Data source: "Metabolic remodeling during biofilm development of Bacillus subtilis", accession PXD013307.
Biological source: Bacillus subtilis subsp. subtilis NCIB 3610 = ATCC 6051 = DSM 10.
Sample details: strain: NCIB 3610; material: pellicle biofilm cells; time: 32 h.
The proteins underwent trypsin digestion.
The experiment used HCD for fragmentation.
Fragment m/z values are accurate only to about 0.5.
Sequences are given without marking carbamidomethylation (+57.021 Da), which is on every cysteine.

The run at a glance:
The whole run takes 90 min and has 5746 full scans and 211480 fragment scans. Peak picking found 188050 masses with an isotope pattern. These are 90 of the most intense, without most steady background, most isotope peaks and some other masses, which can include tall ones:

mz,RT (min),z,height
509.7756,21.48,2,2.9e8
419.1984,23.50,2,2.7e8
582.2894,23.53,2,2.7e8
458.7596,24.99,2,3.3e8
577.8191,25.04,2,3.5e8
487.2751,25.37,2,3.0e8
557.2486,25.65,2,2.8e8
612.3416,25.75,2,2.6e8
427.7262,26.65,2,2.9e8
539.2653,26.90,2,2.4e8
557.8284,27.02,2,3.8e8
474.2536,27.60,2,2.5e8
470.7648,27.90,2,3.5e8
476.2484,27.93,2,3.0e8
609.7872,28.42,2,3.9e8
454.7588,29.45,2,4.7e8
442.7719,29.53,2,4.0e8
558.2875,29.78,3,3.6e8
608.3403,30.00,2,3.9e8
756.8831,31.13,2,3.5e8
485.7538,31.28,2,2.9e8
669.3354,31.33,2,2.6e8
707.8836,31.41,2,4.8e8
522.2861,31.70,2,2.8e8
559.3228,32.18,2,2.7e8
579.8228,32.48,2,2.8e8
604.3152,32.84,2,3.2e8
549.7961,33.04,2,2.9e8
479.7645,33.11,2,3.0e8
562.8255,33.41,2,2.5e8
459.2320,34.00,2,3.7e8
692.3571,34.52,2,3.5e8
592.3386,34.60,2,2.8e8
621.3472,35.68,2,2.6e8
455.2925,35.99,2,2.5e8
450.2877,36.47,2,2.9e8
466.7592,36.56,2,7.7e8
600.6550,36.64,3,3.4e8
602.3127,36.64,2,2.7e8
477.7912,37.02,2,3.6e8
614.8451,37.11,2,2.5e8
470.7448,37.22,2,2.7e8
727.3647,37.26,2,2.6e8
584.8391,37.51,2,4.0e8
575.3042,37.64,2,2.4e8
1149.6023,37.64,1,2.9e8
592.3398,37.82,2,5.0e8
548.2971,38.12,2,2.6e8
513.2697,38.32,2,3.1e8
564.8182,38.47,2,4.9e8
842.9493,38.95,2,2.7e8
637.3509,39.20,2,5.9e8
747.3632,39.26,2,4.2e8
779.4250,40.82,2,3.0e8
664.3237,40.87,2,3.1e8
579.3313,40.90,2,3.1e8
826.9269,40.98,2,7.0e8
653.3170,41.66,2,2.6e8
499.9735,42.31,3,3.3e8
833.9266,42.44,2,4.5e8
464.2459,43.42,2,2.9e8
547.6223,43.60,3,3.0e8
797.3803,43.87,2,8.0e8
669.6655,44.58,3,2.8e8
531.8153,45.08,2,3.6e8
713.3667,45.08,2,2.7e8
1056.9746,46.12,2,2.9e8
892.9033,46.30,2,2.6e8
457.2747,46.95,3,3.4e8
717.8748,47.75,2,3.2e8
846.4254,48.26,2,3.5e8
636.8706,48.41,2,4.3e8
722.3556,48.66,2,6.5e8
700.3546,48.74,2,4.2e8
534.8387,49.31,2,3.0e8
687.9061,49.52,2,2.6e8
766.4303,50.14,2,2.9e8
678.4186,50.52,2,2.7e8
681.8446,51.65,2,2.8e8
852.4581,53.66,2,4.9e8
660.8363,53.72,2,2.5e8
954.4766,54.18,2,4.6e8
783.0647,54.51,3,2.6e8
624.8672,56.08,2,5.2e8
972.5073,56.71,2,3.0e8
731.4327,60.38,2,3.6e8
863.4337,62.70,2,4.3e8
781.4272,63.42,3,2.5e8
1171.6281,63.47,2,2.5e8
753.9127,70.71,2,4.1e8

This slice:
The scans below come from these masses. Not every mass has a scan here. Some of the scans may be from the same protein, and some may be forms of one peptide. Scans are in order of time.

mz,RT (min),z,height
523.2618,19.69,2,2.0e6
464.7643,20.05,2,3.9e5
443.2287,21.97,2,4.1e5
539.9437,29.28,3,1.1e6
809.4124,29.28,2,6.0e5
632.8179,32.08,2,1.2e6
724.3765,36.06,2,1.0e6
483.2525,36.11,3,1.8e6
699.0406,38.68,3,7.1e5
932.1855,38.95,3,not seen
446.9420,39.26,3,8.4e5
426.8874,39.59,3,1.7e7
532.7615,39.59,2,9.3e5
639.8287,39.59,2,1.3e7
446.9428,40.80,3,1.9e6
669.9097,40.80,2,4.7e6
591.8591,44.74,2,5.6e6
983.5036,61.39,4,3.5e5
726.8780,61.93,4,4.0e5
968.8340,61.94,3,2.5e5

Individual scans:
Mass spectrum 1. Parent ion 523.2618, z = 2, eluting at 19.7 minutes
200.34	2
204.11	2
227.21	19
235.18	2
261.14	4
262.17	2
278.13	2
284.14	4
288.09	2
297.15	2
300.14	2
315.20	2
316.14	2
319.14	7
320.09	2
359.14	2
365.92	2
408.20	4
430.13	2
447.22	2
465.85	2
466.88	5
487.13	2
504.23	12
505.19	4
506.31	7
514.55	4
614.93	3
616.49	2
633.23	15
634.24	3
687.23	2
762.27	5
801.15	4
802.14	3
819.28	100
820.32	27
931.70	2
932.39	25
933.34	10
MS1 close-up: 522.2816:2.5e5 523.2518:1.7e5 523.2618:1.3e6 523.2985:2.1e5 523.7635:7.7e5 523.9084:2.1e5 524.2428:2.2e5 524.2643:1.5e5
Identified fragments: y8 819.28 | y8 13C 820.32 | y9 932.39 | b2 227.21 | y6 633.23 | y5 504.23 | y9 13C 933.34 | y3 319.14 | y7 762.27 | y5 13C 505.19 | b3 284.14 | y6 13C 634.24 | y4-NH3 430.13 | y4 447.22 | y5-NH3 487.13
Sequence: ILGEEGQGDK (secure)
Protein: Inositol-1-monophosphatase (suhB, Q45499)

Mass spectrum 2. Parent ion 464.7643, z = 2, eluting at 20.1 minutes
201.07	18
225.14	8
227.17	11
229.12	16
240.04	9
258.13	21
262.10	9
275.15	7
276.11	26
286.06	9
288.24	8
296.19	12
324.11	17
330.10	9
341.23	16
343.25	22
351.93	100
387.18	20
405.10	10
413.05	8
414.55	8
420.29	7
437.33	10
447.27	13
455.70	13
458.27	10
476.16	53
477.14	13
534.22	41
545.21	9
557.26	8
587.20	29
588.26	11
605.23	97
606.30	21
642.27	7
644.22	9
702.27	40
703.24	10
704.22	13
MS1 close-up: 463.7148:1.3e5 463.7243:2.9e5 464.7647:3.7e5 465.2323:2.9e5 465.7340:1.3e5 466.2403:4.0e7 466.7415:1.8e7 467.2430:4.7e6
Identified fragments: y8²⁺ 351.93 | y7 605.23 | y6 534.22 | y8 702.27 | y7-H2O 587.20 | y7 13C 606.30 | b3 324.11 | precursor-H2O²⁺ 455.70 | y5 477.14 | a3 296.19 | b2 227.17 | y7-H2O 13C 588.26 | y8 13C 703.24 | y2 262.10 | y4 420.29
Sequence: ILPAGGSASR (secure)
Protein: Uncharacterized hydrolase YraK (yraK, O07937)

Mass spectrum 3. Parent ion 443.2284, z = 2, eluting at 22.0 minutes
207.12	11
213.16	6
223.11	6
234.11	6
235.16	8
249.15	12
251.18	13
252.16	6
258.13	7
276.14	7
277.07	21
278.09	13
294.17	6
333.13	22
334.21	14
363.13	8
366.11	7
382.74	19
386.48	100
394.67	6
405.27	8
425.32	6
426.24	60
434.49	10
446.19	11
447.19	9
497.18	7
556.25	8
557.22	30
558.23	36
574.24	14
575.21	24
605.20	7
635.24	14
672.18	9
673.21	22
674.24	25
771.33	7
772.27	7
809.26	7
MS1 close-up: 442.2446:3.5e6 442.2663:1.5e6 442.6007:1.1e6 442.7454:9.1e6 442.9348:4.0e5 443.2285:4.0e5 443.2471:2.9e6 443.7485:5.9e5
Identified fragments: y6²⁺ 386.48 | y5 635.24 | b2 251.18 | b4²⁺ 249.15 | precursor-H2O²⁺ 434.49 | b4 497.18 | b3 366.11 | y2-H2O 258.13 | y6 772.27 | y2 276.14 | a2 223.11
Sequence: LHDMLEK (secure)
Protein: Uncharacterized hydrolase YraK (yraK, O07937)

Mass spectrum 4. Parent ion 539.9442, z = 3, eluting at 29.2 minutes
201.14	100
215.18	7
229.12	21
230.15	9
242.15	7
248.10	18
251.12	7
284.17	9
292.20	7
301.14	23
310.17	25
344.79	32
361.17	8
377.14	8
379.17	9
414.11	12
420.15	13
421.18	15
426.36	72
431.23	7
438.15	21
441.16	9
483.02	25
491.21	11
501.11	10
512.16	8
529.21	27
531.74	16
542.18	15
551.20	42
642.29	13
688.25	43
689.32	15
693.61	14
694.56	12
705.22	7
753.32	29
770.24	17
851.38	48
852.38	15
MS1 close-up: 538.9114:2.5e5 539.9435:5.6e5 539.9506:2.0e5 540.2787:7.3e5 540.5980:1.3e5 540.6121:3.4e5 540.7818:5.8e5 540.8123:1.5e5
Identified fragments: y11³⁺ 426.36 | y13²⁺ 753.32 | y9²⁺ 529.21 | y2 248.10 | b7²⁺ 414.11 | y3 377.14 | b2 215.18
Sequence: ITQSMHESLTIETK (probable)
Protein: Inositol-1-monophosphatase (suhB, Q45499)

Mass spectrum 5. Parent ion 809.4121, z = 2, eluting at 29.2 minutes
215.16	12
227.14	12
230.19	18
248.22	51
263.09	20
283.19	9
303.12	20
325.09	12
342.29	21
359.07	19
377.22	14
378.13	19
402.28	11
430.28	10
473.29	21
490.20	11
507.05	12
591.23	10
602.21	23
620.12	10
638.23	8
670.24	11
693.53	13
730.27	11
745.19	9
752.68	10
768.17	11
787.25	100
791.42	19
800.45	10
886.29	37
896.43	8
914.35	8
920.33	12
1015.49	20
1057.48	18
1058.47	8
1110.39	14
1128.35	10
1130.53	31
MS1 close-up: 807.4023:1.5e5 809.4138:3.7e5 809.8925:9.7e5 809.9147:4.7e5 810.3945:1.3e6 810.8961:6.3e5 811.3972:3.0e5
Same neutral mass as scan 4, at another charge and at about the same time. The peaks in common include that scan's b2, y2 and y3.
Identified fragments: y2 248.22 | y4-NH3 473.29 | y7 791.42 | y2-H2O 230.19 | y9 1057.48 | y3 377.22 | b2 215.16 | y8 920.33 | b3-H2O 325.09 | a4 402.28 | a6 670.24 | y4 490.20 | y5 591.23 | precursor-H2O²⁺ 800.45 | b4 430.28 | b8 914.35 | y11²⁺ 638.23 | b8-H2O 896.43 | y9 13C 1058.47
Sequence: ITQSMHESLTIETK (secure)
Protein: Inositol-1-monophosphatase (suhB, Q45499)

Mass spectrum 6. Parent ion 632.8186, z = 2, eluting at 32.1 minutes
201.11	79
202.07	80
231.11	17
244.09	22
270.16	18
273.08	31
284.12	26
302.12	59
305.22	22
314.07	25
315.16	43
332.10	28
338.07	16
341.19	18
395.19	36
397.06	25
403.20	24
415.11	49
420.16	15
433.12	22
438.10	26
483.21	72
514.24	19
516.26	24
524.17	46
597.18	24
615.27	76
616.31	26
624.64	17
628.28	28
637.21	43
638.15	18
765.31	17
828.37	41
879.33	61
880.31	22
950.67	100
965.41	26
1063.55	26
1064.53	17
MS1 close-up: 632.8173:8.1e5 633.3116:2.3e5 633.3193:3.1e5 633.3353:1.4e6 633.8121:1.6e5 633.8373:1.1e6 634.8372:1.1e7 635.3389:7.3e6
Identified fragments: b2 202.07 | b5-NH3 483.21 | y7 879.33 | y4 524.17 | b3 315.16 | y5 637.21 | y3 395.19 | b6 628.28 | y9 1063.55 | y7 13C 880.31 | y5 13C 638.15 | y9 13C 1064.53 | y6 765.31 | y2 338.07
Sequence: SNLANQIEGYR (secure)
Protein: Uncharacterized hydrolase YraK (yraK, O07937)

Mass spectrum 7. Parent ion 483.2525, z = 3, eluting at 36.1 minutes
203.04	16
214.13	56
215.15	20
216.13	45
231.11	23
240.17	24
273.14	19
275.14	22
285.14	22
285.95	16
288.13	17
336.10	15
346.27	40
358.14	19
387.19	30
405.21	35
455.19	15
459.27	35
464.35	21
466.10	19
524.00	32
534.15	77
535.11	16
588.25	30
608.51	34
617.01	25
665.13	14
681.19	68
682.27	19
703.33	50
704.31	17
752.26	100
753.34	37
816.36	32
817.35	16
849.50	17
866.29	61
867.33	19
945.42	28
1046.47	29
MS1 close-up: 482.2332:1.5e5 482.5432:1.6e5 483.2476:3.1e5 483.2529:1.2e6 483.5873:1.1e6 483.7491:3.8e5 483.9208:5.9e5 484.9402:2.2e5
Identified fragments: y6 703.33 | b2 216.13 | y3 346.27 | y4 459.27 | y9²⁺ 524.00 | y7 816.36 | y5 588.25 | y9 1046.47 | y8 945.42 | y10²⁺ 617.01 | y2 275.14 | y8-H2O²⁺ 464.35 | y7³⁺ 273.14 | y6 13C 704.31 | y7 13C 817.35
Sequence: TNWTEIDEIAKK (secure)
Protein: Inositol-1-monophosphatase (suhB, Q45499)

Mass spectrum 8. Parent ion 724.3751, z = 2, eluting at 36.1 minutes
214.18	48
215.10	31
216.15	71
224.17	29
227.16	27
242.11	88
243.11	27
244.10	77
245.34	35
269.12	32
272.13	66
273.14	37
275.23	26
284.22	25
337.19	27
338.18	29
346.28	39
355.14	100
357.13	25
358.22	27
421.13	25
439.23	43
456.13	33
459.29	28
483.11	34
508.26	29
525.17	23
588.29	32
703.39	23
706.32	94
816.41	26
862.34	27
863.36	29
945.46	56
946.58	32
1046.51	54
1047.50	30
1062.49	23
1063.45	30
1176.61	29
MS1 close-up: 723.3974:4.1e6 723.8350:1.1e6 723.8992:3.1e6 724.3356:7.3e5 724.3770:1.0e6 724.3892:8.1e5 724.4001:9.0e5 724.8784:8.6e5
Same neutral mass as scan 7, in a different charge state and at about the same time. Shared peaks include that scan's y2, y3, y4, y5, y6, y7, y8 and y9.
Identified fragments: b2 216.15 | y8 945.46 | y9 1046.51 | y3 346.28 | y8 13C 946.58 | y5 588.29 | y9 13C 1047.50 | y4 459.29 | y2 275.23 | y7 816.41 | y6 703.39
Sequence: TNWTEIDEIAKK (secure)
Protein: Inositol-1-monophosphatase (suhB, Q45499)

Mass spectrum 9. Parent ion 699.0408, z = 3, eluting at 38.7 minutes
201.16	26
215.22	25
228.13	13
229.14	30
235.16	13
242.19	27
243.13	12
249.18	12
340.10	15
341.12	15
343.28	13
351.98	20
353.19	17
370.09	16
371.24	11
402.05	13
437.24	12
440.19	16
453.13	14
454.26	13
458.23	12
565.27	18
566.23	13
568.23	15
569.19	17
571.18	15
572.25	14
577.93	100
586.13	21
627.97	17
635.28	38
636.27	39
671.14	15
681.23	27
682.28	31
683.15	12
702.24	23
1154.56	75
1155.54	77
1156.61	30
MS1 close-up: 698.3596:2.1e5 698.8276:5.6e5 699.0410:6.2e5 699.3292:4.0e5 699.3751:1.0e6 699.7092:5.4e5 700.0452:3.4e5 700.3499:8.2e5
Identified fragments: y10²⁺ 577.93 | y10 1154.56 | b2 215.22 | y5 702.24 | y5²⁺ 351.98 | y4 565.27 | y3 402.05
Sequence: TINNGTLQVPGANIHYQVR (probable)
Protein: Uncharacterized hydrolase YraK (yraK, O07937)

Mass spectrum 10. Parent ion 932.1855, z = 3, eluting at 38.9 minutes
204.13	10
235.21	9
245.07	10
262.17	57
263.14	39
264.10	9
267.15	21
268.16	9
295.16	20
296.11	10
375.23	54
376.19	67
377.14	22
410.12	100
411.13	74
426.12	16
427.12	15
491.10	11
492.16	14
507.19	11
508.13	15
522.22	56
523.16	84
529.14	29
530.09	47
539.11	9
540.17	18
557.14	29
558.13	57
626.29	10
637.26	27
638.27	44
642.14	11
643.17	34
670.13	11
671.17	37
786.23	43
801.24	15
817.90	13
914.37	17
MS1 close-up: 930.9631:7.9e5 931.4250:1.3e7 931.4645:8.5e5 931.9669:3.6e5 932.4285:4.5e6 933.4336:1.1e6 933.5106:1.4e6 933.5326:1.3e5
Identified fragments: none
Sequence: unassigned

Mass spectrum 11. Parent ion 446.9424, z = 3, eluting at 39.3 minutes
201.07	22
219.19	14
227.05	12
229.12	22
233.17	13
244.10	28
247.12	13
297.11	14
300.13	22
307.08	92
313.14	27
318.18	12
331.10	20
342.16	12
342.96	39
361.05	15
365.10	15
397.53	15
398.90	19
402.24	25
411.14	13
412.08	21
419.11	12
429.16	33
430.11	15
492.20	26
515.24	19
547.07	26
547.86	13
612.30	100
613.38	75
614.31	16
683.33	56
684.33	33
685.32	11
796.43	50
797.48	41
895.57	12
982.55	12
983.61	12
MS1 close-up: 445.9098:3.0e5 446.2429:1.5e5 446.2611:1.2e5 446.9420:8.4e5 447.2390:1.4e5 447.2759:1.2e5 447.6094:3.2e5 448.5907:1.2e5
Identified fragments: y5 612.30 | y5²⁺ 307.08 | y6 683.33 | y7 796.43 | y9²⁺ 492.20 | y3 402.24 | a2 201.07 | b2 229.12 | y4 515.24 | y7²⁺ 398.90 | y6²⁺ 342.16 | y8 895.57 | y9 982.55
Sequence: IDQSVLAPLVKR (secure)
Protein: Inositol-1-monophosphatase (suhB, Q45499)

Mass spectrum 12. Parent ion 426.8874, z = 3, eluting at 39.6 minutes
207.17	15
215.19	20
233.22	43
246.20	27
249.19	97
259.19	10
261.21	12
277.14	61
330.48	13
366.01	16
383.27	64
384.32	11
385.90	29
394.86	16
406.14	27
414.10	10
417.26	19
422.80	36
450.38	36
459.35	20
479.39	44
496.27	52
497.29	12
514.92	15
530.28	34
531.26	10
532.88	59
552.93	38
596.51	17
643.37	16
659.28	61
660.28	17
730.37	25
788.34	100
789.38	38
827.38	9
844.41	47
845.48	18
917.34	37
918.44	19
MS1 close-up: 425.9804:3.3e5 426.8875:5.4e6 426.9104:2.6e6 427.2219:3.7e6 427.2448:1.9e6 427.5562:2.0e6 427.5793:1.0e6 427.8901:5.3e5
Identified fragments: y6 788.34 | y3 383.27 | y5 659.28 | y8²⁺ 532.88 | y4 496.27 | y6 13C 789.38 | b9²⁺ 552.93 | y7 917.34 | y6-H2O²⁺ 385.90 | y2 246.20 | y7²⁺ 459.35 | b2 215.19 | y7 13C 918.44 | y5 13C 660.28 | y6²⁺ 394.86 | y5²⁺ 330.48 | y4 13C 497.29 | y3 13C 384.32
Sequence: TIFEEYLHAR (secure)
Protein: Inositol-1-monophosphatase (suhB, Q45499)

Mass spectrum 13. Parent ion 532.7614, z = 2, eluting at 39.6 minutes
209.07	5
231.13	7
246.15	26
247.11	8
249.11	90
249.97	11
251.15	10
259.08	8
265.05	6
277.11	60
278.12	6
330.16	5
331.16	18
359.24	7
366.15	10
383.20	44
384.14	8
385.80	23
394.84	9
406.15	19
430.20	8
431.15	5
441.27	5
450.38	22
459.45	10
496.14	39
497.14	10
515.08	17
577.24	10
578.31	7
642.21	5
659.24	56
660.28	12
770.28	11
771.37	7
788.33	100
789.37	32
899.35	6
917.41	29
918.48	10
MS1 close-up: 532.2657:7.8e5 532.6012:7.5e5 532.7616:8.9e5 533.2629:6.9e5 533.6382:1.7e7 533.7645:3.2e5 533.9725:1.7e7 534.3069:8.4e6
Against scan 12, the neutral mass is about 214.13 Da lighter. The two peak together, so the shorter may have broken off the longer in the ion source. The peaks in common include that scan's y3, y4, y5, y5²⁺, y6, y6²⁺, y7 and y7²⁺.
Identified fragments: y6 788.33 | a2 249.11 | b2 277.11 | y5 659.24 | y3 383.20 | y4 496.14 | y6 13C 789.37 | y7 917.41 | y2 246.15 | y6-H2O²⁺ 385.80 | y7-H2O²⁺ 450.38 | b3 406.15 | y5 13C 660.28 | y6-H2O 770.28 | y3-NH3 366.15 | y7 13C 918.48 | y4 13C 497.14 | y7²⁺ 459.45 | y6²⁺ 394.84 | b2-H2O 259.08 | y3 13C 384.14 | y7-H2O 899.35 | y5²⁺ 330.16
Sequence: FEEYLHAR (secure)
Protein: Inositol-1-monophosphatase (suhB, Q45499)

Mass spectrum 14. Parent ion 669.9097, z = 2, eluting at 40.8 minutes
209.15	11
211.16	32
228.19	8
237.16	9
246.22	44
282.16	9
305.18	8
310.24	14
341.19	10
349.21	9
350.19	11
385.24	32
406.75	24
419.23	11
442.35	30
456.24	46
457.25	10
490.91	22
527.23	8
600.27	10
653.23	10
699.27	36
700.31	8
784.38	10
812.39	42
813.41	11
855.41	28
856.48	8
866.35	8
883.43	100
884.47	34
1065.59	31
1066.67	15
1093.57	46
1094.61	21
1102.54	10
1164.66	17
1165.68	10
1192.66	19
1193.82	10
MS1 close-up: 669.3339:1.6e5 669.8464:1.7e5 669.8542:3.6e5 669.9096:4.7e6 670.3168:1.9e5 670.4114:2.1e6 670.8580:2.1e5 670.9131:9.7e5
Identified fragments: b8 883.43 | y4 456.24 | b10 1093.57 | y2 246.22 | b7 812.39 | b6 699.27 | b8 13C 884.47 | b3 385.24 | b8²⁺ 442.35 | a8 855.41 | b7²⁺ 406.75 | b9²⁺ 490.91 | b10 13C 1094.61 | b11 1192.66 | y11-H2O or a11 1164.66 | b6²⁺ 350.19 | b7 13C 813.41 | y3-H2O 341.19 | b11 13C 1193.82 | b5 600.27 | a7 784.38 | y4 13C 457.25 | y5 527.23 | b8-NH3 866.35 | b6 13C 700.31 | y2-H2O 228.19
Sequence: RIDQSVLAPLVK (secure)
Protein: Inositol-1-monophosphatase (suhB, Q45499)

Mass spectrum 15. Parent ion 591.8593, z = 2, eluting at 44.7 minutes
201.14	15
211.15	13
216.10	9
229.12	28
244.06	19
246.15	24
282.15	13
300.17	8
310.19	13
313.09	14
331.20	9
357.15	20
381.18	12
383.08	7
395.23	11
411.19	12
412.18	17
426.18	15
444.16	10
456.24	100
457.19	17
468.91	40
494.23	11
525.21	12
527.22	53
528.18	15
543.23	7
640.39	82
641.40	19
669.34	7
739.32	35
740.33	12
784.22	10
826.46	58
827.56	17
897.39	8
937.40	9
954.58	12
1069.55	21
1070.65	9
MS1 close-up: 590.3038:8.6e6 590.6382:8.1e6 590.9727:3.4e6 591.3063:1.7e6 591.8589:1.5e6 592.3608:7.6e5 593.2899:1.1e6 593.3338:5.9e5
Relative to scan 14, the neutral mass is about 156.10 Da lighter. Recurring here: that scan's y2, y4 and y5. Moved by the same mass: that scan's b5 to 444.16 (b4 here), b6 to 543.23 (b5 here), b10 to 937.40 (b9 here).
Identified fragments: y4 456.24 | y6 640.39 | y8 826.46 | y5 527.22 | y9-H2O²⁺ 468.91 | y7 739.32 | b2 or y2-NH3 229.12 | y2 246.15 | y10 1069.55 | b3 357.15 | y6 13C 641.40 | y8 13C 827.56 | y4 13C 457.19 | b4-H2O 426.18 | a2 201.14 | y5 13C 528.18 | b2-H2O 211.15 | y7 13C 740.33 | y9 954.58 | b5-H2O 525.21 | b4 444.16 | b9 937.40 | y10 13C 1070.65 | b5 543.23
Sequence: IDQSVLAPLVK (secure)
Protein: Inositol-1-monophosphatase (suhB, Q45499)

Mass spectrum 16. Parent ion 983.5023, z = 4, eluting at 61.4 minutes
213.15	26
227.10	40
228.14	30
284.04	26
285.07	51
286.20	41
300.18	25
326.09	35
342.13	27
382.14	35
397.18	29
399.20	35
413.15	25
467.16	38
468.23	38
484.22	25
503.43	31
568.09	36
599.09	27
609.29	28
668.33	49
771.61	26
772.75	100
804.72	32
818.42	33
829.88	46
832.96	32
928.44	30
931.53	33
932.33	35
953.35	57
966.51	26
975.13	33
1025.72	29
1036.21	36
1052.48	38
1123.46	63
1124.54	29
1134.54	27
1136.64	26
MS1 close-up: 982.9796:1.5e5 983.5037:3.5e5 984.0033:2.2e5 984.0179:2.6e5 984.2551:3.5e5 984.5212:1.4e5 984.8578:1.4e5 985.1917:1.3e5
Identified fragments: y2-H2O or y4²⁺ 285.07 | b2 227.10 | y4 568.09 | b18²⁺ 931.53 | y7 928.44 | y10²⁺ 609.29 | b6 599.09 | y19²⁺ 1134.54 | b3 284.04 | b6²⁺ 300.18 | b4 413.15
Sequence: ILGEEGQGDKIHSLEGVVWIIDPIDGTMNFVHQQR (probable)
Protein: Inositol-1-monophosphatase (suhB, Q45499)

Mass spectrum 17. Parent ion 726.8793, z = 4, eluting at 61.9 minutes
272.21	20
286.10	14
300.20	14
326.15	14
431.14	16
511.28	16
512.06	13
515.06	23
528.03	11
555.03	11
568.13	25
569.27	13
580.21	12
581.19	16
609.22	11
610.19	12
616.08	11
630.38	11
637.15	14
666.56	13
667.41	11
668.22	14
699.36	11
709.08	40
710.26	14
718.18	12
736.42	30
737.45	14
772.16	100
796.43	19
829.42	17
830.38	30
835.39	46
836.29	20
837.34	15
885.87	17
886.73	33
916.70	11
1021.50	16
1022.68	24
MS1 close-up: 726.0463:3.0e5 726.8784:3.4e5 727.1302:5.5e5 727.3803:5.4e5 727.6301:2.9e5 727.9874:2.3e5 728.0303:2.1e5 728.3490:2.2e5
Identified fragments: y13²⁺ 772.16 | b8 835.39 | b7 736.42 | y4 568.13 | y13³⁺ 515.06 | b8 13C 836.29 | y6-H2O 796.43 | y14²⁺ 829.42 | y15²⁺ 885.87 | b9 1021.50 | y3 431.14 | b9²⁺ 511.28 | b6 637.15 | y2-NH3 286.10 | b7 13C 737.45 | y4 13C 569.27 | b5 580.21 | y10²⁺ or a6 609.22
Sequence: IHSLEGVVWIIDPIDGTMNFVHQQR (secure)
Protein: Inositol-1-monophosphatase (suhB, Q45499)

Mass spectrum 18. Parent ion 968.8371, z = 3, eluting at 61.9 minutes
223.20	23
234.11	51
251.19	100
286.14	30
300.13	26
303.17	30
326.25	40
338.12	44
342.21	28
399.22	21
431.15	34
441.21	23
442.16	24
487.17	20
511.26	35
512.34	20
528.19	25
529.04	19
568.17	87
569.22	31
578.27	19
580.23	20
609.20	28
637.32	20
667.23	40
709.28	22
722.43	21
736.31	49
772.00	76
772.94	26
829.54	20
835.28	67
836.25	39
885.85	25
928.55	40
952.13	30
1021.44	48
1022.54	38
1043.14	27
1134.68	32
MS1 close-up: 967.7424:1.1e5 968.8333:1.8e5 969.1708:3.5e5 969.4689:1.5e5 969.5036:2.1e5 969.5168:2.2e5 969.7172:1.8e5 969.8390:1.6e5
Same neutral mass as scan 17, at another charge and at about the same time. Recurring here: that scan's b8, b9, b9²⁺, y3, y4, y13²⁺, y14²⁺ and y15²⁺.
Identified fragments: b2 251.19 | y4 568.17 | y13²⁺ 772.00 | b8 835.28 | b7 736.31 | b9 1021.44 | b3 338.12 | y5 667.23 | y7 928.55 | b8 13C 836.25 | b9 13C 1022.54 | b9²⁺ 511.26 | y3 431.15 | y19²⁺ or b10 1134.68 | y4 13C 569.22 | y2-NH3 286.14 | y2 303.17 | y10²⁺ or a6 609.20 | y15²⁺ 885.85 | a2 223.20 | b6 637.32 | y14²⁺ 829.54 | b5 580.23
Sequence: IHSLEGVVWIIDPIDGTMNFVHQQR (secure)
Protein: Inositol-1-monophosphatase (suhB, Q45499)

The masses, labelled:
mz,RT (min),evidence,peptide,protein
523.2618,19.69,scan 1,ILGEEGQGDK,suhB
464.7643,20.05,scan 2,ILPAGGSASR,yraK
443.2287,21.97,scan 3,LHDMLEK,yraK
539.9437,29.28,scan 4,ITQSMHESLTIETK,suhB
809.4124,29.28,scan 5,ITQSMHESLTIETK,suhB
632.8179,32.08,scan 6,SNLANQIEGYR,yraK
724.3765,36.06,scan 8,TNWTEIDEIAKK,suhB
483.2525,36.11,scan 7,TNWTEIDEIAKK,suhB
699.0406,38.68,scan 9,TINNGTLQVPGANIHYQVR,yraK
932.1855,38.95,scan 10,no label,-
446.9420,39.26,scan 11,IDQSVLAPLVKR,suhB
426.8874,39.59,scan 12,TIFEEYLHAR,suhB
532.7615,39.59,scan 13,FEEYLHAR,suhB
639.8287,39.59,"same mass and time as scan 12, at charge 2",TIFEEYLHAR,suhB
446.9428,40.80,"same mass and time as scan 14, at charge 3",RIDQSVLAPLVK,suhB
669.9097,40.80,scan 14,RIDQSVLAPLVK,suhB
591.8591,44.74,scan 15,IDQSVLAPLVK,suhB
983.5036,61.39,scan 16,ILGEEGQGDKIHSLEGVVWIIDPIDGTMNFVHQQR,suhB
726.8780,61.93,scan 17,IHSLEGVVWIIDPIDGTMNFVHQQR,suhB
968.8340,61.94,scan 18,IHSLEGVVWIIDPIDGTMNFVHQQR,suhB

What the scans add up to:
- Scans 1, 4, 5, 7, 8, 11, 12, 13, 14, 15, 16, 17 and 18: 10 peptides of Inositol-1-monophosphatase (suhB, Q45499). These scans cover residues 2-13, 22-35, 66-100, 168-180 and 255-264 of its 265 residues.
- Scans 2, 3, 6 and 9: 4 peptides of Uncharacterized hydrolase YraK (yraK, O07937). These scans cover residues 2-20, 63-73, 210-219 and 259-265 of its 271 residues.